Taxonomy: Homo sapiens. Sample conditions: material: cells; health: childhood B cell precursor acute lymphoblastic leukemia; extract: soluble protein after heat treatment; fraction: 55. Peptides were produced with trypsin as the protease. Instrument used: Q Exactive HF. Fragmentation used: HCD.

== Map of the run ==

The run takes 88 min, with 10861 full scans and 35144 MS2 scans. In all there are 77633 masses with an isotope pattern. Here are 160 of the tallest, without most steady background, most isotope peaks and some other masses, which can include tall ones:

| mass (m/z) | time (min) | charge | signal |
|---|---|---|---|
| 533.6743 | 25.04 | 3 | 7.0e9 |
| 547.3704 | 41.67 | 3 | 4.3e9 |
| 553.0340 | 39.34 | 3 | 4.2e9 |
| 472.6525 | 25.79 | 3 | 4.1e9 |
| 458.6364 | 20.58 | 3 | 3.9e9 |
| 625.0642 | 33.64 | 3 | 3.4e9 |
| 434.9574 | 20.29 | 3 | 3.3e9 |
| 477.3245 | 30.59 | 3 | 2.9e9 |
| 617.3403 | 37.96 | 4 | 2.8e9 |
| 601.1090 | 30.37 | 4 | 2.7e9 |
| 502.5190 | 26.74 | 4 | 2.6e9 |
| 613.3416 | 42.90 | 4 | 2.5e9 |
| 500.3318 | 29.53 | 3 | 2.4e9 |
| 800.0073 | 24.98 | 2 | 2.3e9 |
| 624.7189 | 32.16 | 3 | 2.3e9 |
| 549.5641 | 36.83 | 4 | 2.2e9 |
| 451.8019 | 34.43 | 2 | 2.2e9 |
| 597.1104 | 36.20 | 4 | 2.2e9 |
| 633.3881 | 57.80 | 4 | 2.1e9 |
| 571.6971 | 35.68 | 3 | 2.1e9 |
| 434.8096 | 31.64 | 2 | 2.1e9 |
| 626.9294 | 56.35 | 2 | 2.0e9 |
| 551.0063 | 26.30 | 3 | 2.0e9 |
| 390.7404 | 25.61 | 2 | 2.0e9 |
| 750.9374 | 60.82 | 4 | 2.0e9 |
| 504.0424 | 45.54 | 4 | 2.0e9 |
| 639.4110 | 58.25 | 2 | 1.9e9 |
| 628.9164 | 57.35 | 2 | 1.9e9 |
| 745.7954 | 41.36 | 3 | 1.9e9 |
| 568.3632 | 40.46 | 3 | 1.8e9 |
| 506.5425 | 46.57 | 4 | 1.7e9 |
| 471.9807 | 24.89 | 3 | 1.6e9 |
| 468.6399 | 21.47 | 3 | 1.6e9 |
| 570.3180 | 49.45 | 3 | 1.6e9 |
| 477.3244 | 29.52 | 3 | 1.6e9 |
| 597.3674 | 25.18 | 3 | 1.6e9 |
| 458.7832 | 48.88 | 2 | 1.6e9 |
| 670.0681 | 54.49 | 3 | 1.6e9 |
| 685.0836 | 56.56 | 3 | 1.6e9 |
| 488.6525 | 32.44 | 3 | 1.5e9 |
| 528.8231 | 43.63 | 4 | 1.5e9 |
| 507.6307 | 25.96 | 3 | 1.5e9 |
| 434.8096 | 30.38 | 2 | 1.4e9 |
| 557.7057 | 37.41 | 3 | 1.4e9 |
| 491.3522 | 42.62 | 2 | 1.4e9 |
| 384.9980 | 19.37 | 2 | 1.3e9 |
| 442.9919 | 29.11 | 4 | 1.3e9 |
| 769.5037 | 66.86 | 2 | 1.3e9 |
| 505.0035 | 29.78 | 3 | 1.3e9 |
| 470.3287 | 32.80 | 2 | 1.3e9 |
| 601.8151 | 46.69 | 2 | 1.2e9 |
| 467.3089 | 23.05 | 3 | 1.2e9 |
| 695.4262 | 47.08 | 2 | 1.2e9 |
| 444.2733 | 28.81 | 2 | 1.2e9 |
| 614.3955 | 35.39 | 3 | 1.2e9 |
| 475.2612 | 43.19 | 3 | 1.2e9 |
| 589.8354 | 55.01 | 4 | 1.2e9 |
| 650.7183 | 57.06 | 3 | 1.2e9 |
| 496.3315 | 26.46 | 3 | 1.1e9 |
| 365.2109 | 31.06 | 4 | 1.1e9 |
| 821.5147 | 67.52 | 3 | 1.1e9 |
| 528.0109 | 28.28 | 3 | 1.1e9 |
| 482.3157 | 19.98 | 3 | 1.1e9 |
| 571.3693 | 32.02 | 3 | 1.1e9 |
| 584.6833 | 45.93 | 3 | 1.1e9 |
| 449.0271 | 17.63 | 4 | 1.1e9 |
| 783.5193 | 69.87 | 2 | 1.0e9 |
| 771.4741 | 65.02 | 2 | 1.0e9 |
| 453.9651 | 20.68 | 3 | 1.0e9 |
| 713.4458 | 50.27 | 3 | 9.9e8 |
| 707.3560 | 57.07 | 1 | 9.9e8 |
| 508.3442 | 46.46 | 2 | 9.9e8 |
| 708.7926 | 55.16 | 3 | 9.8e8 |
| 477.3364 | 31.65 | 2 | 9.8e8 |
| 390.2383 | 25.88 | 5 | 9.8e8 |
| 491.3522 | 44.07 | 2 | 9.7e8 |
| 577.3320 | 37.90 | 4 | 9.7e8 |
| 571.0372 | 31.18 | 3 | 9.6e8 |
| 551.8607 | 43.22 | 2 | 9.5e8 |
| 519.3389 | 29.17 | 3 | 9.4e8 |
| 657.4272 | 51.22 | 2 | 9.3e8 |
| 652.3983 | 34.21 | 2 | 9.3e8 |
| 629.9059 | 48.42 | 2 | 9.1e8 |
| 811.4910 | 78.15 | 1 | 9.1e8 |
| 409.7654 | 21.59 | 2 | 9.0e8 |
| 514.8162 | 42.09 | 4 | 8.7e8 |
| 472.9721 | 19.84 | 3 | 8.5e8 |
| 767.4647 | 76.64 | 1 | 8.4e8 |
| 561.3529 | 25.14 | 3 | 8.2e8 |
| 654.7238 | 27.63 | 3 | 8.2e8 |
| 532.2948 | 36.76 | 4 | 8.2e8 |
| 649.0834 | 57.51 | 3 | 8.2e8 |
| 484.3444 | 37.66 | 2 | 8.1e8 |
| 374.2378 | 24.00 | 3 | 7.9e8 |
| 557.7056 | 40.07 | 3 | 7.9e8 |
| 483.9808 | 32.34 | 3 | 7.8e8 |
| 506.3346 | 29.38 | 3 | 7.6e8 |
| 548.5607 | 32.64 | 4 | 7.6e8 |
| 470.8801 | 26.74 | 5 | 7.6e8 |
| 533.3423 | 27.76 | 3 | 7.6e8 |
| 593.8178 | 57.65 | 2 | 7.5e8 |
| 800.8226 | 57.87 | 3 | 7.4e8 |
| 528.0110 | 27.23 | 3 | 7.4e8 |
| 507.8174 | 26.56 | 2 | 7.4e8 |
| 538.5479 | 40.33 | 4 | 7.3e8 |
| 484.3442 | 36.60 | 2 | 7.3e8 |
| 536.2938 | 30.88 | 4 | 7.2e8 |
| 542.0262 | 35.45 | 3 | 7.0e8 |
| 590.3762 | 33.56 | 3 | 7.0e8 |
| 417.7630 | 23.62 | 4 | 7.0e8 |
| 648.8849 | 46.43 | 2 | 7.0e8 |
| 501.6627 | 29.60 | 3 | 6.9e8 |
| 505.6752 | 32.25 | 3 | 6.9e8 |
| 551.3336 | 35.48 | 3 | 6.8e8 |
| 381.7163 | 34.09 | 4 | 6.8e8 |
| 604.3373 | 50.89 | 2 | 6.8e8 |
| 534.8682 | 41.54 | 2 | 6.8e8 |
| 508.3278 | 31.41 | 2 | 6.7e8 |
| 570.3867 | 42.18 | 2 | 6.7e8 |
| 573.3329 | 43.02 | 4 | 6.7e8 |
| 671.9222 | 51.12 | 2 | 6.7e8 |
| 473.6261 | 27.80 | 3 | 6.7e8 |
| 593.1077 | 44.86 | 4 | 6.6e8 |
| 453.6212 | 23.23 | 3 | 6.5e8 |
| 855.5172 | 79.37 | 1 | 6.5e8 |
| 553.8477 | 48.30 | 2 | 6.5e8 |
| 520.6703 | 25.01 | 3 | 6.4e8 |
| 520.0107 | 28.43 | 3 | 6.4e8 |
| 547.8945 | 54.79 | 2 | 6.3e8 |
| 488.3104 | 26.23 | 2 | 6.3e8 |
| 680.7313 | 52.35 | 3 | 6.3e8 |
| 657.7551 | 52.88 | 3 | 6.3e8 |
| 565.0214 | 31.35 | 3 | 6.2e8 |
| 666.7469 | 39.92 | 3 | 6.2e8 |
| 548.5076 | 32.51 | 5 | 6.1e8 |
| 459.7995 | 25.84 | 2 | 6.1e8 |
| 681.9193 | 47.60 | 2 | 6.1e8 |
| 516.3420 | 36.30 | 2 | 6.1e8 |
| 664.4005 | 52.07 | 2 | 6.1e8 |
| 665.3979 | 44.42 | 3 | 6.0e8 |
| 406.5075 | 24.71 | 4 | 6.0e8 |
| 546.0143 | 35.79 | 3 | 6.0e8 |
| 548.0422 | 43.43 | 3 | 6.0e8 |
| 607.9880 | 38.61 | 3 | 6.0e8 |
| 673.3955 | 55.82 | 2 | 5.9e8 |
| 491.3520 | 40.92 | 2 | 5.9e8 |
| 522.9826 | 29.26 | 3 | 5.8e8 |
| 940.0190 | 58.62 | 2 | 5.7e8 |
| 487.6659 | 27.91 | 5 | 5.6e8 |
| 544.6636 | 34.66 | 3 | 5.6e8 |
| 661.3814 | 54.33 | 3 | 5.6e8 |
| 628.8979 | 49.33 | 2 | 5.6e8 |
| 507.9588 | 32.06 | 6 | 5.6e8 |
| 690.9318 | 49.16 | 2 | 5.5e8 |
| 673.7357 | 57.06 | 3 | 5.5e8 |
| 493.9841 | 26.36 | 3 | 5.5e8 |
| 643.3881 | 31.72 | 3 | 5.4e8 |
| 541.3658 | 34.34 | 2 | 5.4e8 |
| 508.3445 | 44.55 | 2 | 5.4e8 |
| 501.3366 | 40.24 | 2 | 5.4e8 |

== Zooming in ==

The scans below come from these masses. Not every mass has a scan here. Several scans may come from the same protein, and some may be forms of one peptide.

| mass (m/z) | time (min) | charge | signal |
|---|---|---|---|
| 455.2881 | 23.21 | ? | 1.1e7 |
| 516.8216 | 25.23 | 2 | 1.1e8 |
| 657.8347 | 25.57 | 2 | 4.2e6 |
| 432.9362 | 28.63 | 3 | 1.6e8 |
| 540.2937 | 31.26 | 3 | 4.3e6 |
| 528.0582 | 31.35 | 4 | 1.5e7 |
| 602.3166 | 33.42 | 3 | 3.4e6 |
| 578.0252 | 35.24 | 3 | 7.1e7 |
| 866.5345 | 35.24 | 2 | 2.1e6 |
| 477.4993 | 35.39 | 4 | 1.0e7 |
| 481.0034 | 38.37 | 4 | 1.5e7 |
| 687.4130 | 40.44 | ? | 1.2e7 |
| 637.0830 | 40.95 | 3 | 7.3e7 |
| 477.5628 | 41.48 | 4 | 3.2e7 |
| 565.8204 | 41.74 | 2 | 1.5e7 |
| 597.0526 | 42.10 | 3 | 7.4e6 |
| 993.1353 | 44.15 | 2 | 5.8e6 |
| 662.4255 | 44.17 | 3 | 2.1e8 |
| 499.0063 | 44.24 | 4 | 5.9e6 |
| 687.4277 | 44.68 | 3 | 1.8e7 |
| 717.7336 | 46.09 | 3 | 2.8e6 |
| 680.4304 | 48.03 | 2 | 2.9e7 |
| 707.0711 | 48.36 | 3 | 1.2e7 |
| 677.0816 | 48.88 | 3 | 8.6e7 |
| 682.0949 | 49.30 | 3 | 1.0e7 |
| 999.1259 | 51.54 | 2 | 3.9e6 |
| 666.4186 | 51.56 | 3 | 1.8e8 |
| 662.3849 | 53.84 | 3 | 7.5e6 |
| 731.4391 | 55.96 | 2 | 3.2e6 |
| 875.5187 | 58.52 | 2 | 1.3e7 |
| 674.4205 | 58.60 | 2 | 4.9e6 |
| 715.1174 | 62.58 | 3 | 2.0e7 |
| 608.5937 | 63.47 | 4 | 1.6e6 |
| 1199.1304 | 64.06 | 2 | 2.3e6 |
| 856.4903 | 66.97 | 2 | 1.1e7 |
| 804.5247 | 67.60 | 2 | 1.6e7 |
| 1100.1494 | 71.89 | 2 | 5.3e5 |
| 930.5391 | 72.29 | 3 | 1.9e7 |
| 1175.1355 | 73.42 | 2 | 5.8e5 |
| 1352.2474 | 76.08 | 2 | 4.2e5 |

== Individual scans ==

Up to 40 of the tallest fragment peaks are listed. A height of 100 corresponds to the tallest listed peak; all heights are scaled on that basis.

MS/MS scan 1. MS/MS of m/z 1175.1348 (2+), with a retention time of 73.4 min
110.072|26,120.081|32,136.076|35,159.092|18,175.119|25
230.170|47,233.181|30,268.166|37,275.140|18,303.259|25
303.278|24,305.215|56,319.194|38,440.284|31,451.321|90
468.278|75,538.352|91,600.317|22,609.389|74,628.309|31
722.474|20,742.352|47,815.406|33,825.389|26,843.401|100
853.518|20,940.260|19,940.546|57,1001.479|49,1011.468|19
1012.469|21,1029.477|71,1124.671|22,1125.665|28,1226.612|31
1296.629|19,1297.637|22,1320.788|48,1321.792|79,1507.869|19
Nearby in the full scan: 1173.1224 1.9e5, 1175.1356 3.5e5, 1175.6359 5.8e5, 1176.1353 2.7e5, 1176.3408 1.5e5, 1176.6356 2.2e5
Identified fragments: {"y1": 451.321, "y2": 538.352, "y3": 609.389, "y4": 722.474, "y5": 853.518, "y6": 940.546, "y8": 1124.671, "y10": 1320.788, "b1": 468.278, "b2": 628.309, "b3": 742.352, "b4": 843.401, "b5": 1029.477, "b8": 1296.629, "b4-H2O": 825.389, "b5-H2O": 1011.468, "a1": 440.284, "a2": 600.317, "a4": 815.406, "a5": 1001.479, "int PVA": 268.166, "imm Y": 136.076, "imm W": 159.092, "intact tag": 305.215, "b5-H2O+i": 1012.469, "y8+i": 1125.665, "b8+i": 1297.637}
Candidate: [+304.2071]-YC[+57.0215]NTWPVAISMLASK[+304.2071]
Estimated confidence: firm, 99%

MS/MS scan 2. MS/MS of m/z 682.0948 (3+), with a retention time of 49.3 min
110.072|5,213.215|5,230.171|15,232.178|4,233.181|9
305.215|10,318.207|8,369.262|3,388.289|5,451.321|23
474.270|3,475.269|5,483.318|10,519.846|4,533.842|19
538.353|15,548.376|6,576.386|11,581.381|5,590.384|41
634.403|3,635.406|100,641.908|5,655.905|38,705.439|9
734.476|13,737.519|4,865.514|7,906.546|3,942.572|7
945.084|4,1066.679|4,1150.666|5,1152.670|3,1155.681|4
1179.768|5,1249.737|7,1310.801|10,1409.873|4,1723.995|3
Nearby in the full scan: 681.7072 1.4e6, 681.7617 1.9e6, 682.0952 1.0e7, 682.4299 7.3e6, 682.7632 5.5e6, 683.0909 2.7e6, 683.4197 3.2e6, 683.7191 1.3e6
Identified fragments: {"y1": 451.321, "y2": 538.353, "y3": 635.406, "y3^2": 318.207, "y4": 734.476, "y5": 865.514, "b1": 737.519, "b1^2": 369.262, "b3^2": 483.318, "b4": 1066.679, "b4^2": 533.842, "b5": 1179.768, "b5^2": 590.384, "b6": 1310.801, "b6^2": 655.905, "b7": 1409.873, "b7^2": 705.439, "b5-H2O^2": 581.381, "intact tag": 305.215}
Candidate: [+304.2071]-K[+304.2071]VETLMVPSK[+304.2071]
Estimated confidence: firm, 99%

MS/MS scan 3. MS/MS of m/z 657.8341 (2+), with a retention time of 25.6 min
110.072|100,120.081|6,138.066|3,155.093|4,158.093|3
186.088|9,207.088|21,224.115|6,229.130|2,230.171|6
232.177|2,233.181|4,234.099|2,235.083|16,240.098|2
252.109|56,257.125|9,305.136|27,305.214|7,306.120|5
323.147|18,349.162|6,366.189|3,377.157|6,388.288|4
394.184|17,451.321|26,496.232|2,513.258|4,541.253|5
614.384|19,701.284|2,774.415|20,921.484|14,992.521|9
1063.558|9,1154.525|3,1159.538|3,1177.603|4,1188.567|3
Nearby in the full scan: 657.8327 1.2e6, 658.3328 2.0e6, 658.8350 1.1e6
Identified fragments: {"y1": 451.321, "y2": 614.384, "y3": 774.415, "y4": 921.484, "y5": 992.521, "y6": 1063.558, "y7": 1177.603, "b2": 252.109, "b3": 323.147, "b4": 394.184, "b5": 541.253, "b6": 701.284, "b2-H2O": 234.099, "b2-NH3": 235.083, "b3-H2O": 305.136, "b3-NH3": 306.120, "b4-NH3": 377.157, "a2": 224.115, "a4": 366.189, "a5": 513.258, "int NA-CO": 158.093, "int NA": 186.088, "int NAA": 257.125, "imm H": 110.072, "imm F": 120.081, "intact tag": 305.214}
Candidate: HNAAFC[+57.0215]YK[+304.2071]
Estimated confidence: firm, 99%

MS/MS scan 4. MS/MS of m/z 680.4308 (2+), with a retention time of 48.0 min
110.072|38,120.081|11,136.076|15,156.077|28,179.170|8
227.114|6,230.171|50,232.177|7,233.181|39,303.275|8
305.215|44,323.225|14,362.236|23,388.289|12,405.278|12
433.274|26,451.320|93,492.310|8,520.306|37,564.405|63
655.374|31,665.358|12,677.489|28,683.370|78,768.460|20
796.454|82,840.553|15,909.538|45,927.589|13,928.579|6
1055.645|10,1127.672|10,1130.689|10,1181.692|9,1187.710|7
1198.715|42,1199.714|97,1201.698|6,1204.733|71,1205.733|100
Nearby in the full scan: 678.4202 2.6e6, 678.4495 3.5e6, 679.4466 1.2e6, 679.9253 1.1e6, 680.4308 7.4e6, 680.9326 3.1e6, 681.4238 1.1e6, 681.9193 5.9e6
Identified fragments: {"y1": 451.320, "y2": 564.405, "y3": 677.489, "y4": 840.553, "y5": 927.589, "b1": 362.236, "b2": 433.274, "b3": 520.306, "b4": 683.370, "b5": 796.454, "b6": 909.538, "b4-H2O": 665.358, "a2": 405.278, "a3": 492.310, "a4": 655.374, "a5": 768.460, "imm Y": 136.076, "intact tag": 305.215}
Candidate: [+304.2071]-GASYILK[+304.2071]
Estimated confidence: firm, 99%

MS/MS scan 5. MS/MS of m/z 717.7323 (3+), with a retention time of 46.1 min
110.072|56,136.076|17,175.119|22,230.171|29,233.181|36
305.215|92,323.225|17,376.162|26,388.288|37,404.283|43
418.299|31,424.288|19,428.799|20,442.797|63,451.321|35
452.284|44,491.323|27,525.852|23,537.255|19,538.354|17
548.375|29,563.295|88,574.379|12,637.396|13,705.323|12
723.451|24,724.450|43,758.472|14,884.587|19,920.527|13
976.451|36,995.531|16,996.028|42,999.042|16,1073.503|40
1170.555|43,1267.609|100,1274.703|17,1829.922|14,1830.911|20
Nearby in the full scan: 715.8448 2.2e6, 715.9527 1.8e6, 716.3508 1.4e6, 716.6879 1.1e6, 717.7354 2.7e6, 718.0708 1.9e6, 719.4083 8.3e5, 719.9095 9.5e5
Identified fragments: {"y1": 175.119, "y4": 563.295, "y8": 976.451, "y9": 1073.503, "y9^2": 537.255, "y10": 1170.555, "y11": 1267.609, "b1": 452.284, "b2": 884.587, "b2^2": 442.797, "b3^2": 491.323, "y2-NH3": 376.162, "a1": 424.288, "intact tag": 305.215}
Candidate: [+304.2071]-FK[+304.2071]PPPPNSDIGW[+31.9898]R
Estimated confidence: good, 90%

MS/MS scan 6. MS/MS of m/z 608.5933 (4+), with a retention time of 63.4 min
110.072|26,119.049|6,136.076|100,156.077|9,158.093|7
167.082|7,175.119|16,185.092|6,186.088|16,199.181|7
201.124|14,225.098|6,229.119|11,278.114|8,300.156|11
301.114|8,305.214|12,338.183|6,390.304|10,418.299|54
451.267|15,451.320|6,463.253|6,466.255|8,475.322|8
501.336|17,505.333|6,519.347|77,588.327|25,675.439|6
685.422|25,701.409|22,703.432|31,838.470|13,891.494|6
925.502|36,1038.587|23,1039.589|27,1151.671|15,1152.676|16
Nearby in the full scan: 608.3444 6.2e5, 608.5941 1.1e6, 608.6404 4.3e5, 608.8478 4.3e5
Identified fragments: {"y1": 175.119, "y3": 451.267, "y4": 588.327, "y5": 701.409, "y6": 838.470, "y7": 925.502, "y7^2": 463.253, "y8": 1038.587, "y9": 1151.671, "b1": 418.299, "b2": 519.347, "b4": 703.432, "y1-NH3": 158.093, "b2-H2O": 501.336, "b4-H2O": 685.422, "a1": 390.304, "a4": 675.439, "int PS-H2O": 167.082, "int PS": 185.092, "int NA": 186.088, "int LS": 201.124, "int SH": 225.098, "int DI": 229.119, "int YN": 278.114, "int ADI": 300.156, "int NAD": 301.114, "int LSH": 338.183, "imm H": 110.072, "imm Y": 136.076, "intact tag": 305.214, "y8+i": 1039.589, "y9+i": 1152.676}
Candidate: [+304.2071]-LTPSYNADILLSHLHYLR with an M+1 precursor
Estimated confidence: firm, 98%

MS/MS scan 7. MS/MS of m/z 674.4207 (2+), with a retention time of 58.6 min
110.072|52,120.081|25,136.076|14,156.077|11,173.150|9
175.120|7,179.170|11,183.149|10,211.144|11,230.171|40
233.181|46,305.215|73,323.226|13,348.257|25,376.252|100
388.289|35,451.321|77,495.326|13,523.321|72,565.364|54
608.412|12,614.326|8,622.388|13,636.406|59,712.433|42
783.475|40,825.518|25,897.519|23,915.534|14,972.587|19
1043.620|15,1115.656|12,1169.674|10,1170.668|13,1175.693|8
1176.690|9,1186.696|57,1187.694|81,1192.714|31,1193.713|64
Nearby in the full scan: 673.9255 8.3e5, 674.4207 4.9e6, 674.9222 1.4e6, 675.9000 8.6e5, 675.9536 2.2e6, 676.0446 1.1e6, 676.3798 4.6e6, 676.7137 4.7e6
Identified fragments: {"y1": 451.321, "y5": 825.518, "y6": 972.587, "b1": 376.252, "b2": 523.321, "b3": 622.388, "b6": 897.519, "a1": 348.257, "a2": 495.326, "imm F": 120.081, "intact tag": 305.215}
Candidate: [+304.2071]-AFVGAFK[+304.2071]
Estimated confidence: tentative, 50%
Other candidates: something else (tentative, 50%)

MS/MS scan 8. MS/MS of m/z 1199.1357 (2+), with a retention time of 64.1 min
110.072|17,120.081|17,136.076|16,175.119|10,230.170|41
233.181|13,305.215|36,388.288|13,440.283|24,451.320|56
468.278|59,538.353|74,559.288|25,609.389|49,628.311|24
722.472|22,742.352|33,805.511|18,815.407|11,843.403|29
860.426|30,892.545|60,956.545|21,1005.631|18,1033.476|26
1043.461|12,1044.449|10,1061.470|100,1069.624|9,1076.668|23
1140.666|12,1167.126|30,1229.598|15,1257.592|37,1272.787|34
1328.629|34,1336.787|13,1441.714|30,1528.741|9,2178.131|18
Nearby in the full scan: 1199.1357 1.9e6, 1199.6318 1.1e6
Against scan 1, this peptide measures about 48.00 Da heavier. Shared peaks include scan 1's b1, b2, b3, b4, y1, y2, y3 and y4.
Identified fragments: {"y1": 451.320, "y2": 538.353, "y3": 609.389, "y4": 722.472, "y6": 956.545, "y7": 1069.624, "y8": 1140.666, "y10": 1336.787, "b1": 468.278, "b2": 628.311, "b3": 742.352, "b4": 843.403, "b5": 1061.470, "b7": 1257.592, "b8": 1328.629, "b9": 1441.714, "b10": 1528.741, "y5-CH4SO": 805.511, "y6-CH4SO": 892.545, "y7-CH4SO": 1005.631, "y8-CH4SO": 1076.668, "y10-CH4SO": 1272.787, "b5-H2O": 1043.461, "b5-NH3": 1044.449, "a1": 440.283, "a4": 815.407, "a5": 1033.476, "a7": 1229.598, "parent-CH4SO^2": 1167.126, "imm Y": 136.076, "intact tag": 305.215}
Candidate: [+304.2071]-YC[+57.0215]NTW[+31.9898]PVAISM[+15.9949]LASK[+304.2071]
Estimated confidence: good, 90%

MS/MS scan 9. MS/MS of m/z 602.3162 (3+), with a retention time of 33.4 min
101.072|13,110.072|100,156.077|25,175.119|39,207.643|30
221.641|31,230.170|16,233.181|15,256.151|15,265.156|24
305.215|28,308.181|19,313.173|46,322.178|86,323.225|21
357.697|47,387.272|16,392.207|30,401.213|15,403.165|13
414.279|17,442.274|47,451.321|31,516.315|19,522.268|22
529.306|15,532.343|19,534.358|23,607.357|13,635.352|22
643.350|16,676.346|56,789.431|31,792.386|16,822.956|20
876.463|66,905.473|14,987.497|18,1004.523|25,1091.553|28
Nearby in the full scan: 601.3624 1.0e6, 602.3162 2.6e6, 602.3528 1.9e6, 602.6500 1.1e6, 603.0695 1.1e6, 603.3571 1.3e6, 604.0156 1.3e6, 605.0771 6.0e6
Identified fragments: {"y1": 175.119, "y3": 387.272, "y4": 516.315, "y5": 676.346, "y6": 789.431, "y7": 876.463, "y8": 1004.523, "y9": 1091.553, "b1": 442.274, "b1^2": 221.641, "b2": 529.306, "b2^2": 265.156, "b3": 643.350, "b3^2": 322.178, "b4^2": 357.697, "b5^2": 401.213, "y8-NH3": 987.497, "b2-H2O^2": 256.151, "b3-H2O^2": 313.173, "b5-H2O^2": 392.207, "a1": 414.279, "int LC[+57.0215]E": 403.165, "imm Q": 101.072, "imm H": 110.072, "intact tag": 305.215}
Candidate: [+304.2071]-HSNASQSLC[+57.0215]EIVR
Estimated confidence: firm, 99%

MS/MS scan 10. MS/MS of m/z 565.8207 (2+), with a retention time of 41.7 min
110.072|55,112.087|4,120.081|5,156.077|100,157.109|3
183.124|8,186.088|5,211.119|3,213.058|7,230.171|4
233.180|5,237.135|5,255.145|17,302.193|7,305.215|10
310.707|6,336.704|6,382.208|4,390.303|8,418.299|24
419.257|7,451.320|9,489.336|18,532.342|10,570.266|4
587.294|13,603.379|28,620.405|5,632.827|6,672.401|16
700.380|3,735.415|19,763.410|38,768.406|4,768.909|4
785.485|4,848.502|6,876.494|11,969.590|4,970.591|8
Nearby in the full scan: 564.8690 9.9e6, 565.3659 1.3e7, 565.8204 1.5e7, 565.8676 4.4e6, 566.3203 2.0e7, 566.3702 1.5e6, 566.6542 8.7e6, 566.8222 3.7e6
Identified fragments: {"y1": 156.077, "y2": 255.145, "b1": 418.299, "b2": 489.336, "b3": 603.379, "b4": 763.410, "b5": 876.494, "y2-H2O": 237.135, "a1": 390.303, "a4": 735.415, "a5": 848.502, "int AN": 186.088, "imm H": 110.072, "intact tag": 305.215}
Candidate: [+304.2071]-IANC[+57.0215]IVH
Estimated confidence: firm, 99%

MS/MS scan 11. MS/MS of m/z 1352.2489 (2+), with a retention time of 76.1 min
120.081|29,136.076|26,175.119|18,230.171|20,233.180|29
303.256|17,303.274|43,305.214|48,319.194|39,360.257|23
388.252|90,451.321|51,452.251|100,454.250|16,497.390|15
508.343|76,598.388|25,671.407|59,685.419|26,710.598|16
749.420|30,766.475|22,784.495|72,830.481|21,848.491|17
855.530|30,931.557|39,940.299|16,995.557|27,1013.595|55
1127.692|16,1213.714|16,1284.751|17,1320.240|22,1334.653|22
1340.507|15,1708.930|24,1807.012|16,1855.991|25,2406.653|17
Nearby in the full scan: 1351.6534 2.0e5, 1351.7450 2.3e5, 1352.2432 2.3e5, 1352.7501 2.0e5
Identified fragments: {"y1": 451.321, "y2": 508.343, "y3": 671.407, "y4": 784.495, "y5": 855.530, "y7": 1013.595, "y9": 1213.714, "y10": 1284.751, "b1": 452.251, "b4": 749.420, "b5": 848.491, "b6": 995.557, "y4-H2O": 766.475, "b3-CH4SO": 598.388, "b4-CH4SO": 685.419, "b5-H2O": 830.481, "b6-CH4SO": 931.557, "imm F": 120.081, "imm Y": 136.076, "intact tag": 305.214}
Candidate: [+304.2071]-M[+15.9949]PLSVFPYYASLGTALYGK[+304.2071] with an M+1 precursor
Estimated confidence: firm, 99%

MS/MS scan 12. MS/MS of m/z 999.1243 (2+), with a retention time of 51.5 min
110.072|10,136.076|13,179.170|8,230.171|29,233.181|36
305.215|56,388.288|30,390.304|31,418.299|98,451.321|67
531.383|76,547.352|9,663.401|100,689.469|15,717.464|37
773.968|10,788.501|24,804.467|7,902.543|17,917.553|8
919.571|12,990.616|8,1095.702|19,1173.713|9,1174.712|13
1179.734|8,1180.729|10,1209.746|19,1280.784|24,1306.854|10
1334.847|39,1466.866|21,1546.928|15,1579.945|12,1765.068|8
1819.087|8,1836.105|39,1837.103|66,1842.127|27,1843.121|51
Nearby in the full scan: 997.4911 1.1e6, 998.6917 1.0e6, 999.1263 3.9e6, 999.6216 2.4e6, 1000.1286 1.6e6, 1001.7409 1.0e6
Identified fragments: {"y1": 451.321, "y3": 663.401, "y4": 1095.702, "y5": 1209.746, "y6": 1280.784, "y7": 1466.866, "y8": 1579.945, "b1": 418.299, "b2": 531.383, "b3": 717.464, "b4": 788.501, "b5": 902.543, "b6": 1334.847, "b8": 1546.928, "b8^2": 773.968, "a1": 390.304, "a3": 689.469, "a6": 1306.854, "parent-NH3^2": 990.616, "int NK[+304.2071]": 547.352, "int WANK[+304.2071]": 804.467, "intact tag": 305.215}
Candidate: [+304.2071]-LLWANK[+304.2071]PDK[+304.2071]
Estimated confidence: firm, 99%

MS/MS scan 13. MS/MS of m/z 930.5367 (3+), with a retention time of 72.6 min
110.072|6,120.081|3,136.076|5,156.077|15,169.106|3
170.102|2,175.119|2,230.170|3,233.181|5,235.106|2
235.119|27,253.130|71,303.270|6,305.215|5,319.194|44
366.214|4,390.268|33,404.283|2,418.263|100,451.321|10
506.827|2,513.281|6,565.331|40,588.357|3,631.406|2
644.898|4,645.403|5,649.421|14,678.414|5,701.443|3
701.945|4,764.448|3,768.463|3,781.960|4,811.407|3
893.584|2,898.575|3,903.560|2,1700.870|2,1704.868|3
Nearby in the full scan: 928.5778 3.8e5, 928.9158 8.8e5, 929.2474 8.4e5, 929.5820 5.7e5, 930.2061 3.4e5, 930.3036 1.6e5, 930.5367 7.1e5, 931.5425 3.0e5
Identified fragments: {"y1": 451.321, "y3": 649.421, "y4": 764.448, "b3^2": 506.827, "b4^2": 588.357, "b5^2": 644.898, "b6^2": 701.443, "y3-H2O": 631.406, "imm F": 120.081, "imm Y": 136.076, "intact tag": 305.215, "b5^2+i": 645.403, "b6^2+i": 701.945}
Candidate: [+304.2071]-K[+304.2071]FQYLLC[+57.0215]VLSYDPTK[+304.2071] with an M+2 precursor
Estimated confidence: good, 90%

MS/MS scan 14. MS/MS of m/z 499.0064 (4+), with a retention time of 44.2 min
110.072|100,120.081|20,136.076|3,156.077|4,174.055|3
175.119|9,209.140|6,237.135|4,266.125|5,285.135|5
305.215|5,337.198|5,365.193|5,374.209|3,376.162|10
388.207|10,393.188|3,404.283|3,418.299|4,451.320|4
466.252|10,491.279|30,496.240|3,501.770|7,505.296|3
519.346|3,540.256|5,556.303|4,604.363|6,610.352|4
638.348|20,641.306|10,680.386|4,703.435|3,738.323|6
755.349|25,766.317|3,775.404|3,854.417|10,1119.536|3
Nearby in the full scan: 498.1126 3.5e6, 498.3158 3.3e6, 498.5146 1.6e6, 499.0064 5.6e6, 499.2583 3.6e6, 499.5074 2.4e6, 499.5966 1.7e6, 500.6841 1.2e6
Identified fragments: {"y1": 175.119, "y2": 393.188, "y3": 540.256, "y4": 641.306, "y5": 755.349, "y6": 854.417, "y7^2": 496.240, "y9": 1119.536, "b2": 491.279, "b3": 638.348, "b4": 775.404, "b4^2": 388.207, "b6^2": 466.252, "b7^2": 501.770, "y2-NH3": 376.162, "y5-NH3": 738.323, "a3": 610.352, "int HV-CO": 209.140, "int HV": 237.135, "int GAH": 266.125, "int FH": 285.135, "int HVGA": 365.193, "imm H": 110.072, "imm F": 120.081, "intact tag": 305.215}
Candidate: [+304.2071]-ADFHVGAHVNTFW[+31.9898]R
Estimated confidence: good, 90%

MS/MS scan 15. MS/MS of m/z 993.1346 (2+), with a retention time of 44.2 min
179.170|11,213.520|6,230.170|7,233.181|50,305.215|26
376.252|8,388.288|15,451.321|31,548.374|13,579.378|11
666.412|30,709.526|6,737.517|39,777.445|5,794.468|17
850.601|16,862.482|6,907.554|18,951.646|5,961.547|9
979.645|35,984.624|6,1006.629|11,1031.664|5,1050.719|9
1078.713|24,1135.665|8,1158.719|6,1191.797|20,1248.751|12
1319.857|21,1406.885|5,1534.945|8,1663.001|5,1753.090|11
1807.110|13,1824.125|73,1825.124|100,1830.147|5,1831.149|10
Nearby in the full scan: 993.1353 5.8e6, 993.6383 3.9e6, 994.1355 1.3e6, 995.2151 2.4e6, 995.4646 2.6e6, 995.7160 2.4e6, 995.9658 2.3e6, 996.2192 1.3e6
Identified fragments: {"y1": 451.321, "y2": 579.378, "y3": 666.412, "y4": 794.468, "y5": 907.554, "y6": 1006.629, "y7": 1135.665, "y8": 1248.751, "b1": 737.517, "b2": 850.601, "b3": 979.645, "b4": 1078.713, "b5": 1191.797, "b6": 1319.857, "b7": 1406.885, "b8": 1534.945, "y4-NH3": 777.445, "a1": 709.526, "a3": 951.646, "a4": 1050.719, "parent-NH3^2": 984.624, "intact tag": 305.215}
Candidate: [+304.2071]-K[+304.2071]LEVLQSQK[+304.2071]
Estimated confidence: firm, 99%

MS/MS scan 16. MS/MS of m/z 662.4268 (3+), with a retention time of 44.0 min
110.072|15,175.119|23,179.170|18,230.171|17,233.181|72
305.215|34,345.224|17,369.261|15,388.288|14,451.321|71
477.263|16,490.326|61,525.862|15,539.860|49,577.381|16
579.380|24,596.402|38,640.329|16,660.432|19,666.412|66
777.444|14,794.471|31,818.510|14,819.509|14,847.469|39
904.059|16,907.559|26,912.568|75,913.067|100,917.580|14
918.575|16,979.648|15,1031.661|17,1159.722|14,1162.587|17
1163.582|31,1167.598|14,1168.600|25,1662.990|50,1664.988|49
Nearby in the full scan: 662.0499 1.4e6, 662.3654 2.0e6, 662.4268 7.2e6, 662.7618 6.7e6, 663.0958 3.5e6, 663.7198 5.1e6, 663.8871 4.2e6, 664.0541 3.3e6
The same neutral mass as scan 15, in a different charge state and at about the same time. Recurring here: that scan's b3, y1, y2, y3, y4 and y5.
Identified fragments: {"y1": 451.321, "y2": 579.380, "y3": 666.412, "y4": 794.471, "y5": 907.559, "b1^2": 369.261, "b3": 979.648, "b3^2": 490.326, "b4^2": 539.860, "b5^2": 596.402, "b6^2": 660.432, "y4-NH3": 777.444, "intact tag": 305.215}
Candidate: [+304.2071]-K[+304.2071]LEVLQSQK[+304.2071]
Estimated confidence: firm, 99%

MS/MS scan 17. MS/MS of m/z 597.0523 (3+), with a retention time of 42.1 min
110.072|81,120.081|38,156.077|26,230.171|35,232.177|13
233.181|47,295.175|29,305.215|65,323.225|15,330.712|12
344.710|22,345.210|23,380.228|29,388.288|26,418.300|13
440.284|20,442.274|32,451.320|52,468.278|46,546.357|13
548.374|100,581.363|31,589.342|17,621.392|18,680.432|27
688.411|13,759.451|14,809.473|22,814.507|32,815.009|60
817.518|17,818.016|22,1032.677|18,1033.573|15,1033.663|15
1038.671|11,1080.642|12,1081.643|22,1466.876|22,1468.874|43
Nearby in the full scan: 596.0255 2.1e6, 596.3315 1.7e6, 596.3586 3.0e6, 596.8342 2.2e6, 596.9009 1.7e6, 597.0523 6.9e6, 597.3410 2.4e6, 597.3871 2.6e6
Identified fragments: {"y1": 451.320, "y2": 548.374, "b1": 468.278, "b2": 581.363, "b3": 680.432, "b4": 809.473, "b5^2": 621.392, "y4-H2O^2": 546.357, "a1": 440.284, "intact tag": 305.215}
Candidate: [+304.2071]-YLVEK[+304.2071]PK[+304.2071]
Estimated confidence: firm, 99%

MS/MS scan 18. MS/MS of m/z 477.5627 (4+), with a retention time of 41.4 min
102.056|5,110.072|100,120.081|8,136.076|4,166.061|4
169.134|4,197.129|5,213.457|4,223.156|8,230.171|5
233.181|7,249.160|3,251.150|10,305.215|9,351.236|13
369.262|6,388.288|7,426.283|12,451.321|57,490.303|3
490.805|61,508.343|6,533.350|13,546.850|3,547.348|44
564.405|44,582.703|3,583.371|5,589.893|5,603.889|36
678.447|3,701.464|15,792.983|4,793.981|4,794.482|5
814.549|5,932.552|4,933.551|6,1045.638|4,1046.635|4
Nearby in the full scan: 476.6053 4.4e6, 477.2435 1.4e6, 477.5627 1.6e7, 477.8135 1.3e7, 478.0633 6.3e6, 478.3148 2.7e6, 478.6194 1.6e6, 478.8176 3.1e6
Identified fragments: {"y1": 451.321, "y2": 564.405, "y3": 701.464, "y3^2": 351.236, "y4": 814.549, "b1^2": 369.262, "b2^2": 426.283, "b3^2": 490.805, "b4^2": 547.348, "b5^2": 603.889, "int LH-CO": 223.156, "int LH": 251.150, "imm E": 102.056, "imm H": 110.072, "intact tag": 305.215}
Candidate: [+304.2071]-K[+304.2071]NEILHLK[+304.2071]
Estimated confidence: firm, 99%

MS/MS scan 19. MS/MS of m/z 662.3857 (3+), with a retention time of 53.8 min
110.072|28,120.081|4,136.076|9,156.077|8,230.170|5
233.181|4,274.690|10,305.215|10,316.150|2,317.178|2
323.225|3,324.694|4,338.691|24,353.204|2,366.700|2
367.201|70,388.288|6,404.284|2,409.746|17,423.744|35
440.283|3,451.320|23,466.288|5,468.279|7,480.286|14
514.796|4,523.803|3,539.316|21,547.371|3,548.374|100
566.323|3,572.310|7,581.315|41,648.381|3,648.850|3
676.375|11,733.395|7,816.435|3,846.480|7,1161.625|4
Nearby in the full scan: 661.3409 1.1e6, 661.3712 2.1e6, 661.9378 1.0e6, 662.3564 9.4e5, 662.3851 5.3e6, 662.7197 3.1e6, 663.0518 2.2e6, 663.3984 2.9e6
Identified fragments: {"y1": 451.320, "y2": 548.374, "y2^2": 274.690, "b1": 468.279, "b2": 539.316, "b3": 676.375, "b3^2": 338.691, "b4": 733.395, "b4^2": 367.201, "b5": 846.480, "b5^2": 423.744, "b6^2": 480.286, "b7^2": 523.803, "b8": 1161.625, "b8^2": 581.315, "b7-H2O^2": 514.796, "b8-H2O^2": 572.310, "a1": 440.283, "a3": 648.381, "int ISD": 316.150, "imm H": 110.072, "imm Y": 136.076, "intact tag": 305.215}
Candidate: [+304.2071]-YAHGLISDYIPK[+304.2071]
Estimated confidence: firm, 99%

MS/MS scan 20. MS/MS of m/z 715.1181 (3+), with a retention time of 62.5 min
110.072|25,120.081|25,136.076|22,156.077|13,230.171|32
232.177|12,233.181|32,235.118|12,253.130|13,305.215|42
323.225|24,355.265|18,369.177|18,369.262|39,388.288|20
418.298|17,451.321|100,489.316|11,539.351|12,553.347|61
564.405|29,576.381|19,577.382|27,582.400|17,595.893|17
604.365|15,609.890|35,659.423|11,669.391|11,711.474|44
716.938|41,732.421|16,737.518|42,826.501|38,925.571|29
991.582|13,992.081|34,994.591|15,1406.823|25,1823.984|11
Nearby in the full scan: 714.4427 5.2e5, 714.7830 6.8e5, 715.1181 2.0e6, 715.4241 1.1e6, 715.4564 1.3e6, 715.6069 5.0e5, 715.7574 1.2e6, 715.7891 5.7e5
Identified fragments: {"y1": 451.321, "y2": 564.405, "y3": 711.474, "y4": 826.501, "y5": 925.571, "y9": 1406.823, "b1": 737.518, "b1^2": 369.262, "b3^2": 489.316, "b4^2": 553.347, "b5^2": 609.890, "b6^2": 659.423, "b7^2": 716.938, "int PE[+14.0157]Q": 369.177, "imm F": 120.081, "intact tag": 305.215}
Candidate: [+304.2071]-K[+304.2071]PE[+14.0157]QIVDFLK[+304.2071]
Estimated confidence: good, 90%

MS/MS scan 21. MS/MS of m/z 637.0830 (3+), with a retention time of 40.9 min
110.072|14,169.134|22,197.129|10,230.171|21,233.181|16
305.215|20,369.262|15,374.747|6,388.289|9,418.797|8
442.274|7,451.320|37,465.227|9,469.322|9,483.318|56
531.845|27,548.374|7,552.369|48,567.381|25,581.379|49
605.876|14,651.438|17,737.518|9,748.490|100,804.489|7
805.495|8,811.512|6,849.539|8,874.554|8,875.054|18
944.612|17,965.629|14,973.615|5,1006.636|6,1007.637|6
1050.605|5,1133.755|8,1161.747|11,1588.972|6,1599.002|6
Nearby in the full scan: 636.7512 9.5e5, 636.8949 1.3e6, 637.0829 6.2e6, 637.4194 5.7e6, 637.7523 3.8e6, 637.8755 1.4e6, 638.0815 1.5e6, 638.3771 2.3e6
Identified fragments: {"y1": 451.320, "y2": 552.369, "y3": 651.438, "y4": 748.490, "y4^2": 374.747, "y6": 944.612, "b1": 737.518, "b1^2": 369.262, "b2^2": 418.797, "b3": 965.629, "b3^2": 483.318, "b4^2": 531.845, "b5": 1161.747, "b5^2": 581.379, "a5": 1133.755, "int PV-CO": 169.134, "int PV": 197.129, "intact tag": 305.215}
Candidate: [+304.2071]-K[+304.2071]VEPVPVTK[+304.2071]
Estimated confidence: firm, 99%

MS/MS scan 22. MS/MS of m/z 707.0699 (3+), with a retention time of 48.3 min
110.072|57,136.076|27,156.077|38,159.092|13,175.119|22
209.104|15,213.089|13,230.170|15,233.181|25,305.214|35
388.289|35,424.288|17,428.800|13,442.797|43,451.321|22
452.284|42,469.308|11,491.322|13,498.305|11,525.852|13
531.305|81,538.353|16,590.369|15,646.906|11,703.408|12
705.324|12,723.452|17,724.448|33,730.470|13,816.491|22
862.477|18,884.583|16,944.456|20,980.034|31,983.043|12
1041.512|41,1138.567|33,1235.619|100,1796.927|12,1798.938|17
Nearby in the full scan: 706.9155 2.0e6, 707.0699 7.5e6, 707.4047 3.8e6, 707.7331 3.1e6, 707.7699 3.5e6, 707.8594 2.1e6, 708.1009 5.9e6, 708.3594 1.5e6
Compared with scan 5, this peptide measures about 31.99 Da lighter. Shared peaks include that scan's b1, b2, b2^2, b3^2 and y1. Moved by the same mass: that scan's y4 to 531.305, y8 to 944.456, y9 to 1041.512, y10 to 1138.567, y11 to 1235.619.
Identified fragments: {"y1": 175.119, "y4": 531.305, "y8": 944.456, "y9": 1041.512, "y10": 1138.567, "y11": 1235.619, "b1": 452.284, "b2": 884.583, "b2^2": 442.797, "b3^2": 491.322, "a1": 424.288, "imm W": 159.092, "intact tag": 305.214}
Candidate: [+304.2071]-FK[+304.2071]PPPPNSDIGWR
Estimated confidence: firm, 99%

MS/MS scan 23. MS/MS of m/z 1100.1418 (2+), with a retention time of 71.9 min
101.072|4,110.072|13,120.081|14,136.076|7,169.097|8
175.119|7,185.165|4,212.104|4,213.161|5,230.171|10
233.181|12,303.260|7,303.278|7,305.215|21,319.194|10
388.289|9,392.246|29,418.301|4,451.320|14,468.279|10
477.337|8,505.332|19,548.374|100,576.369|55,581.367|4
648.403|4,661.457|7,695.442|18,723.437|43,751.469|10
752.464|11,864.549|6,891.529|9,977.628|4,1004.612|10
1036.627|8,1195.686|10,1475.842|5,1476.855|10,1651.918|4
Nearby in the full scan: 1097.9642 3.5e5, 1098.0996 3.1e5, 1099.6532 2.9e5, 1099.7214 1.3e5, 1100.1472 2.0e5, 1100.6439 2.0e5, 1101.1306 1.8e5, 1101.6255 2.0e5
Identified fragments: {"y1": 451.320, "y2": 548.374, "y3": 695.442, "y4": 752.464, "b1": 392.246, "b2": 505.332, "b3": 576.369, "b4": 723.437, "b6": 891.529, "b7": 1004.612, "b14": 1651.918, "a2": 477.337, "int PA": 169.097, "imm F": 120.081, "intact tag": 305.215}
Candidate: [+304.2071]-SIAFPAIGTGN[+0.9840]LGFPK[+304.2071]
Estimated confidence: tentative, 50%
Other candidates: [+304.2071]-SIAFPAIGTGNLGFPK[+304.2071] with an M+1 precursor (speculative, 5%); something else (tentative, 45%)
Deamidation and a 13C precursor both add about 1 Da.

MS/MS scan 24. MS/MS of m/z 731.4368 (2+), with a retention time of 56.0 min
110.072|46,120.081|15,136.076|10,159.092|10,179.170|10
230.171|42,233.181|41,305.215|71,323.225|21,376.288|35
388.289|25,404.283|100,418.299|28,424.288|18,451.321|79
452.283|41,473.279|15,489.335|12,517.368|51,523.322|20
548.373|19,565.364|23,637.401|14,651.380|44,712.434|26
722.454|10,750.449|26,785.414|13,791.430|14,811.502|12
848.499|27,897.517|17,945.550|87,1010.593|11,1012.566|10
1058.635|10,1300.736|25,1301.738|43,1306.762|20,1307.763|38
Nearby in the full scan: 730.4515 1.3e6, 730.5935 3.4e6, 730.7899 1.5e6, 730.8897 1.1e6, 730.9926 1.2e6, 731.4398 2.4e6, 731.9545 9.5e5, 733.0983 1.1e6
Identified fragments: {"y1": 451.321, "y2": 565.364, "y3": 712.434, "y4": 811.502, "y6": 1010.593, "b1": 452.283, "b2": 523.322, "b3": 651.380, "b4": 750.449, "b5": 897.517, "a1": 424.288, "a4": 722.454, "imm F": 120.081, "intact tag": 305.215}
Candidate: [+304.2071]-FAQVFNK[+304.2071]
Estimated confidence: good, 90%

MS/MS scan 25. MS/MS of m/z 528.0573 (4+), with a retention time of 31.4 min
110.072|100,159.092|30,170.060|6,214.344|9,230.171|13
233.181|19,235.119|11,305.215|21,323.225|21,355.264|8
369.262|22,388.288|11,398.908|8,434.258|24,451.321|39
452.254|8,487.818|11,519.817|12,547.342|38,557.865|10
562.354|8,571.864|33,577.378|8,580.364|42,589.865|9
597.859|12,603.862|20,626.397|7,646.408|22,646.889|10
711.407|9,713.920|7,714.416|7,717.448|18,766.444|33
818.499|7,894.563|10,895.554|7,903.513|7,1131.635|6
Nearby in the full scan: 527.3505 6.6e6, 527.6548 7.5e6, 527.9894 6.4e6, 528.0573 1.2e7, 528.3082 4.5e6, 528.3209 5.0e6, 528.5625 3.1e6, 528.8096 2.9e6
Identified fragments: {"y1": 451.321, "y2": 580.364, "y3": 766.444, "y4^2": 452.254, "b1^2": 369.262, "b4^2": 519.817, "b6^2": 603.862, "y2-H2O": 562.354, "imm H": 110.072, "imm W": 159.092, "intact tag": 305.215}
Candidate: [+304.2071]-K[+304.2071]PM[+15.9949]GPAHWEK[+304.2071]
Estimated confidence: firm, 99%

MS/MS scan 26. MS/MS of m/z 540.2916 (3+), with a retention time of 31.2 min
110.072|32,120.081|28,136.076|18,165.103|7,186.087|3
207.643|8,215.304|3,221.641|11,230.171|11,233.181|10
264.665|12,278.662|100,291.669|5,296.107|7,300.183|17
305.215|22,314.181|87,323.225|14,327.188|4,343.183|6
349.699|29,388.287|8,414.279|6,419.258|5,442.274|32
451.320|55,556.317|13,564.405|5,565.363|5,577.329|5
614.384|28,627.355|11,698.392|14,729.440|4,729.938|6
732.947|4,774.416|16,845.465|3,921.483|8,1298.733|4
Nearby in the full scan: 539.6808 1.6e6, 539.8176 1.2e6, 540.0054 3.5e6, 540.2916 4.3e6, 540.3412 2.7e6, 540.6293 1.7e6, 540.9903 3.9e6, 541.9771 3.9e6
Relative to scan 3, this peptide measures about 304.20 Da heavier. The peaks in common include that scan's y1, y2, y3 and y4. Shifted by that mass: that scan's b2 to 556.317, b3 to 627.355, b4 to 698.392, b5 to 845.465.
Identified fragments: {"y1": 451.320, "y2": 614.384, "y3": 774.416, "y4": 921.483, "b1": 442.274, "b1^2": 221.641, "b2": 556.317, "b2^2": 278.662, "b3": 627.355, "b3^2": 314.181, "b4": 698.392, "b4^2": 349.699, "b5": 845.465, "a1": 414.279, "int NA": 186.087, "imm H": 110.072, "imm F": 120.081, "imm Y": 136.076, "intact tag": 305.215}
Candidate: [+304.2071]-HNAAFC[+57.0215]YK[+304.2071]
Estimated confidence: good, 90%

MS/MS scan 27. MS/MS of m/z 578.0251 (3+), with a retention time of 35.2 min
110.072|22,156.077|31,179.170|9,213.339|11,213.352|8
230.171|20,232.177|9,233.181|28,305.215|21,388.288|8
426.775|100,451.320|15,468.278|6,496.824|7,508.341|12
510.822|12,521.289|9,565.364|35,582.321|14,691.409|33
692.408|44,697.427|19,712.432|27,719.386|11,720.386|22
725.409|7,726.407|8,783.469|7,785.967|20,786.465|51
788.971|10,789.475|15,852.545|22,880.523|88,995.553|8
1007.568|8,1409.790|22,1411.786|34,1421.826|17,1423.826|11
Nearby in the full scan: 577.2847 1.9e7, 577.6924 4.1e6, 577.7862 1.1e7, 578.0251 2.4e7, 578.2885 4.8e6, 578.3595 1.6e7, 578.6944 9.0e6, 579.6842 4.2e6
Identified fragments: {"y1": 451.320, "y2": 508.341, "y3": 565.364, "y4": 712.432, "y5": 783.469, "y6": 880.523, "y7": 995.553, "b2": 852.545, "b2^2": 426.775, "b4^2": 510.822, "intact tag": 305.215}
Candidate: [+304.2071]-K[+304.2071]DPAFGGK[+304.2071]
Estimated confidence: firm, 99%

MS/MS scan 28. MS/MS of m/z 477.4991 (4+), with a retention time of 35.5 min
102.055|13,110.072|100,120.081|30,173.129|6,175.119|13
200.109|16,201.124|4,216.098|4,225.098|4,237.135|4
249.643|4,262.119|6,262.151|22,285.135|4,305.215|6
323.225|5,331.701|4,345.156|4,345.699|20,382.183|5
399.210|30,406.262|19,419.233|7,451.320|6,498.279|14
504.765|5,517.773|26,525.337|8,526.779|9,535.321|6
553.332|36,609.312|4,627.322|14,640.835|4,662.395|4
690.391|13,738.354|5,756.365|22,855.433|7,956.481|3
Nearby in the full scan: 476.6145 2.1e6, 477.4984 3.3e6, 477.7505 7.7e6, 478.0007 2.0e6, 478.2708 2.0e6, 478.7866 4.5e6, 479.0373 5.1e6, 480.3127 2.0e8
Identified fragments: {"y1": 175.119, "y2": 262.151, "y3": 399.210, "y3^2": 200.109, "y4": 498.279, "y4^2": 249.643, "y5": 627.322, "y6": 756.365, "y7": 855.433, "y8": 956.481, "b1": 406.262, "b2": 553.332, "b3": 690.391, "b3^2": 345.699, "b4^2": 419.233, "b6^2": 526.779, "b8^2": 640.835, "y3-NH3": 382.183, "y5-H2O": 609.312, "y6-H2O": 738.354, "b2-H2O": 535.321, "b6-H2O^2": 517.773, "a2": 525.337, "a3": 662.395, "int TV-CO": 173.129, "int TV": 201.124, "int NT": 216.098, "int HS": 225.098, "int VH": 237.135, "int FN": 262.119, "int FH": 285.135, "imm E": 102.055, "imm H": 110.072, "imm F": 120.081, "intact tag": 305.215}
Candidate: [+304.2071]-TFHFNTVEEVHSR
Estimated confidence: firm, 99%

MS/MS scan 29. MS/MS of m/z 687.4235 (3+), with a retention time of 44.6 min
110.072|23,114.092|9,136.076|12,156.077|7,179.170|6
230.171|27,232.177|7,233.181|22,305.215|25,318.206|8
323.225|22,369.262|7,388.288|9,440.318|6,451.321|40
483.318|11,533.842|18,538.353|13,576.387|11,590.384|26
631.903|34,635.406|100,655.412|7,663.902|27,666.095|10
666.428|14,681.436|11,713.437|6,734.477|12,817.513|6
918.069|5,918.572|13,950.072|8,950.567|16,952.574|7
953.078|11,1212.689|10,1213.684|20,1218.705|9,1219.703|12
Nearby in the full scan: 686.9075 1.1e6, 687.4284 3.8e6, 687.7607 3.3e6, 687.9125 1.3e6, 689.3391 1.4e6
Against scan 2, this peptide measures about 15.99 Da heavier. Recurring here: scan 2's b3^2, b4^2, b5^2, y1, y2, y3, y3^2 and y4. Moved by the same mass, divided by the ion's charge: scan 2's b6^2 to 663.902, b7^2 to 713.437.
Identified fragments: {"y1": 451.321, "y2": 538.353, "y3": 635.406, "y3^2": 318.206, "y4": 734.477, "b1^2": 369.262, "b3^2": 483.318, "b4^2": 533.842, "b5^2": 590.384, "b6^2": 663.902, "b7^2": 713.437, "y5-CH4SO": 817.513, "parent-CH4SO^3": 666.095, "intact tag": 305.215, "parent-CH4SO^3+i": 666.428}
Candidate: [+304.2071]-K[+304.2071]VETLM[+15.9949]VPSK[+304.2071]
Estimated confidence: firm, 99%

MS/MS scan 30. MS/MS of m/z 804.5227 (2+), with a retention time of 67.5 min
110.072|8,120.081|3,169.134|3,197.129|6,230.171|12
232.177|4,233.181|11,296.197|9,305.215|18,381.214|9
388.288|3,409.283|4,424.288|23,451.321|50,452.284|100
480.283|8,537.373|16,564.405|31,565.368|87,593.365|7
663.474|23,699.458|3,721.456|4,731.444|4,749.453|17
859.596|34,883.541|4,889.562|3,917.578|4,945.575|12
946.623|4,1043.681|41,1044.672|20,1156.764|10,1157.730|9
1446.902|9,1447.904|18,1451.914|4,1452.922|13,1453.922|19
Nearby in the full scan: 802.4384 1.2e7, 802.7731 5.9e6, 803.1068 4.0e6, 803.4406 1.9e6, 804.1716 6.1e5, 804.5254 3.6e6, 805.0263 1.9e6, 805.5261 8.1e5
Identified fragments: {"y1": 451.321, "y2": 564.405, "y3": 663.474, "y5": 859.596, "y6": 946.623, "y7": 1043.681, "y8": 1156.764, "b1": 452.284, "b2": 565.368, "b4": 749.453, "b6": 945.575, "b8": 1157.730, "b4-H2O": 731.444, "a1": 424.288, "a2": 537.373, "a4": 721.456, "a6": 917.578, "int PV-CO": 169.134, "int PV": 197.129, "int PVV": 296.197, "int PSPV": 381.214, "int PVVI": 409.283, "int PSPVV": 480.283, "int PSPVVI": 593.365, "imm F": 120.081, "intact tag": 305.215}
Candidate: [+304.2071]-FLPSPVVIK[+304.2071]
Estimated confidence: firm, 99%

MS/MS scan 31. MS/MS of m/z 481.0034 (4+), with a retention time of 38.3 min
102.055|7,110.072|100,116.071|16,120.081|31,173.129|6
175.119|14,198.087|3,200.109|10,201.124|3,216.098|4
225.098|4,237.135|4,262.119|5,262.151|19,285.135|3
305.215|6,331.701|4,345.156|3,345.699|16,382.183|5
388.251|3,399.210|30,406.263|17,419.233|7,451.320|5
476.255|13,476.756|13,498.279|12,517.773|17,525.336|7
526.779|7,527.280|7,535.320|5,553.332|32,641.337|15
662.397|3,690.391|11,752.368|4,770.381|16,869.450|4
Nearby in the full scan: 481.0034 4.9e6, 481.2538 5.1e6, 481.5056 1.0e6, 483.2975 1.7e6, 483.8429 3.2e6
Against scan 28, the neutral mass is about 14.02 Da heavier. The peaks in common include scan 28's b3^2, b4^2, b6^2, y1, y2, y3, y3^2 and y4. Shifted by that mass: scan 28's y5 to 641.337, y6 to 770.381, y7 to 869.450.
Identified fragments: {"y1": 175.119, "y2": 262.151, "y3": 399.210, "y3^2": 200.109, "y4": 498.279, "y5": 641.337, "y6": 770.381, "y7": 869.450, "b1": 406.263, "b2": 553.332, "b3": 690.391, "b3^2": 345.699, "b4^2": 419.233, "b5^2": 476.255, "b6^2": 526.779, "y3-NH3": 382.183, "y6-H2O": 752.368, "b2-H2O": 535.320, "b6-H2O^2": 517.773, "a2": 525.336, "a3": 662.397, "int TV-CO": 173.129, "int NT-H2O": 198.087, "int TV": 201.124, "int NT": 216.098, "int HS": 225.098, "int VH": 237.135, "int FN": 262.119, "int FH": 285.135, "imm E": 102.055, "imm H": 110.072, "imm F": 120.081, "intact tag": 305.215, "b5^2+i": 476.756, "b6^2+i": 527.280}
Candidate: [+304.2071]-TFHFNTVEE[+14.0157]VHSR
Estimated confidence: good, 85%
Other candidates: something else (speculative, 15%)

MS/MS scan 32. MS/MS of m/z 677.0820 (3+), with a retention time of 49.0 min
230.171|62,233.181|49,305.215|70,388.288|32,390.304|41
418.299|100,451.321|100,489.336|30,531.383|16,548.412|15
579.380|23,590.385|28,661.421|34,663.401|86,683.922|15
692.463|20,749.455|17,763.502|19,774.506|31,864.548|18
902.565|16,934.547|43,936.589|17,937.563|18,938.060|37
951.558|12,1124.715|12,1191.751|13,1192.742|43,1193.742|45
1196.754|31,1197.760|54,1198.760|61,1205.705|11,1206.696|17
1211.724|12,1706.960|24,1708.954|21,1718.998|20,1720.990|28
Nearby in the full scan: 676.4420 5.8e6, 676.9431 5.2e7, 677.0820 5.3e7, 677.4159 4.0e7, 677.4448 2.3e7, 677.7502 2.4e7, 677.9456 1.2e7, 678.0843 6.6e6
Compared with scan 12, the neutral mass is about 31.99 Da heavier. Shared peaks include scan 12's b1, b2, y1 and y3. Shifted by that mass: that scan's b3 to 749.455.
Identified fragments: {"y1": 451.321, "y3": 663.401, "b1": 418.299, "b2": 531.383, "b3": 749.455, "b6^2": 683.922, "a1": 390.304, "intact tag": 305.215}
Candidate: [+304.2071]-LLW[+31.9898]ANK[+304.2071]PDK[+304.2071]
Estimated confidence: good, 90%

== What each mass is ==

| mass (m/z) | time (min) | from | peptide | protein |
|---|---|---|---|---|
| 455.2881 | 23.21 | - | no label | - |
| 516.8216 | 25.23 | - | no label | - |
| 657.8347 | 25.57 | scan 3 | HNAAFC[+57.0215]YK[+304.2071] | SORD |
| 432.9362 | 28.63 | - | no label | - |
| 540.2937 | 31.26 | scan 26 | [+304.2071]-HNAAFC[+57.0215]YK[+304.2071] | SORD |
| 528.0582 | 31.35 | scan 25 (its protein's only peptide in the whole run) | [+304.2071]-K[+304.2071]PM[+15.9949]GPAHWEK[+304.2071] | FAM98A (rests on one peptide) |
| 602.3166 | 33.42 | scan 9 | [+304.2071]-HSNASQSLC[+57.0215]EIVR | PPP6R3 |
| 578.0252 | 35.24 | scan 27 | [+304.2071]-K[+304.2071]DPAFGGK[+304.2071] | NCOR1 |
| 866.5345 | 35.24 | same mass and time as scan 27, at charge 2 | [+304.2071]-K[+304.2071]DPAFGGK[+304.2071] | NCOR1 |
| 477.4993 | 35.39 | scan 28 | [+304.2071]-TFHFNTVEEVHSR | SERPINB1 |
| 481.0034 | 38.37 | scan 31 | [+304.2071]-TFHFNTVEE[+14.0157]VHSR | SERPINB1 |
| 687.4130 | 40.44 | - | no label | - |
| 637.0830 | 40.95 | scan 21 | [+304.2071]-K[+304.2071]VEPVPVTK[+304.2071] | KTN1 |
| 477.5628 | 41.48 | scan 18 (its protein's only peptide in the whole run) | [+304.2071]-K[+304.2071]NEILHLK[+304.2071] | WDR73 (rests on one peptide) |
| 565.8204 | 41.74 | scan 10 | [+304.2071]-IANC[+57.0215]IVH | PPP6R3 |
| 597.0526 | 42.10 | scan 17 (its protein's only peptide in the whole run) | [+304.2071]-YLVEK[+304.2071]PK[+304.2071] | ACTR10 (or a close relative) (rests on one peptide) |
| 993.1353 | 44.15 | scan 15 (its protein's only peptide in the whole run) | [+304.2071]-K[+304.2071]LEVLQSQK[+304.2071] | PTPN6 (rests on one peptide) |
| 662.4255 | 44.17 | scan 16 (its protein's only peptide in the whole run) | [+304.2071]-K[+304.2071]LEVLQSQK[+304.2071] | PTPN6 (rests on one peptide) |
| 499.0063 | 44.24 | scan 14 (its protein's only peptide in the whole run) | [+304.2071]-ADFHVGAHVNTFW[+31.9898]R | CPSF1 (rests on one peptide) |
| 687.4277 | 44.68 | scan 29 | [+304.2071]-K[+304.2071]VETLM[+15.9949]VPSK[+304.2071] | KTN1 |
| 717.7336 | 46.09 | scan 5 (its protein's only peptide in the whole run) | [+304.2071]-FK[+304.2071]PPPPNSDIGW[+31.9898]R | GCLC (rests on one peptide) |
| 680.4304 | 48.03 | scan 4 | [+304.2071]-GASYILK[+304.2071] | SERPINB1 |
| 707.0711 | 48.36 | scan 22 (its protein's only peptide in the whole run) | [+304.2071]-FK[+304.2071]PPPPNSDIGWR | GCLC (rests on one peptide) |
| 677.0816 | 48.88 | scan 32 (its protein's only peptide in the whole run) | [+304.2071]-LLW[+31.9898]ANK[+304.2071]PDK[+304.2071] | SNX1 (rests on one peptide) |
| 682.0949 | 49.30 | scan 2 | [+304.2071]-K[+304.2071]VETLMVPSK[+304.2071] | KTN1 |
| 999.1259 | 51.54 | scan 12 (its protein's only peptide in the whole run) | [+304.2071]-LLWANK[+304.2071]PDK[+304.2071] | SNX1 (rests on one peptide) |
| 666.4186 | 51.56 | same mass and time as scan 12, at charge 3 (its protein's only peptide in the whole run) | [+304.2071]-LLWANK[+304.2071]PDK[+304.2071] | SNX1 (rests on one peptide) |
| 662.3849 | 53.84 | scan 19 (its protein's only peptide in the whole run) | [+304.2071]-YAHGLISDYIPK[+304.2071] | RNASEH2B (rests on one peptide) |
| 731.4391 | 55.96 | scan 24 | [+304.2071]-FAQVFNK[+304.2071] | BZW1 |
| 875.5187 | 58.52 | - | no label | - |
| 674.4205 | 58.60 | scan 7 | [+304.2071]-AFVGAFK[+304.2071] (uncertain) | NBEAL2, if the peptide is right |
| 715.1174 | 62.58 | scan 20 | [+304.2071]-K[+304.2071]PE[+14.0157]QIVDFLK[+304.2071] | PPP6R3 |
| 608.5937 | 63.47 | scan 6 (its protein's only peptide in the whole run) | [+304.2071]-LTPSYNADILLSHLHYLR with an M+1 precursor | ERG (rests on one peptide) |
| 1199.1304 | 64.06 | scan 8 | [+304.2071]-YC[+57.0215]NTW[+31.9898]PVAISM[+15.9949]LASK[+304.2071] | SORD |
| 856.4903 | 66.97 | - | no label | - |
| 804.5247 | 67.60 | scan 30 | [+304.2071]-FLPSPVVIK[+304.2071] | CUL3 |
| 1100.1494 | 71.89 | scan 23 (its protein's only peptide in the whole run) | [+304.2071]-SIAFPAIGTGN[+0.9840]LGFPK[+304.2071] (only a guess) | PARP14, if the peptide is right (rests on one peptide) |
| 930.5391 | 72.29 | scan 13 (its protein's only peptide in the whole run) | [+304.2071]-K[+304.2071]FQYLLC[+57.0215]VLSYDPTK[+304.2071] with an M+2 precursor | TPMT (rests on one peptide) |
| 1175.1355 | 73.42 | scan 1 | [+304.2071]-YC[+57.0215]NTWPVAISMLASK[+304.2071] | SORD |
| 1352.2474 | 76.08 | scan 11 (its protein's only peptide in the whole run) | [+304.2071]-M[+15.9949]PLSVFPYYASLGTALYGK[+304.2071] with an M+1 precursor | PARP14 (rests on one peptide) |

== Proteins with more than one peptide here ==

- Scans 1, 3, 8 and 26: 2 peptides of Sorbitol dehydrogenase (SORD, Q00796). These scans cover residues 135-142 and 300-314 of its 357 residues.
- Scans 2, 21 and 29: 2 peptides of Kinectin (KTN1, Q86UP2). These scans cover residues 142-150 and 180-189 of its 1357 residues.
- Scans 4, 28 and 31: 2 peptides of Leukocyte elastase inhibitor (SERPINB1, P30740). These scans cover residues 57-69 and 81-87 of its 379 residues.
- Scans 9, 10 and 20: 3 peptides of Serine/threonine-protein phosphatase 6 regulatory subunit 3 (PPP6R3, Q5H9R7). These scans cover residues 135-144, 208-220 and 464-470 of its 873 residues.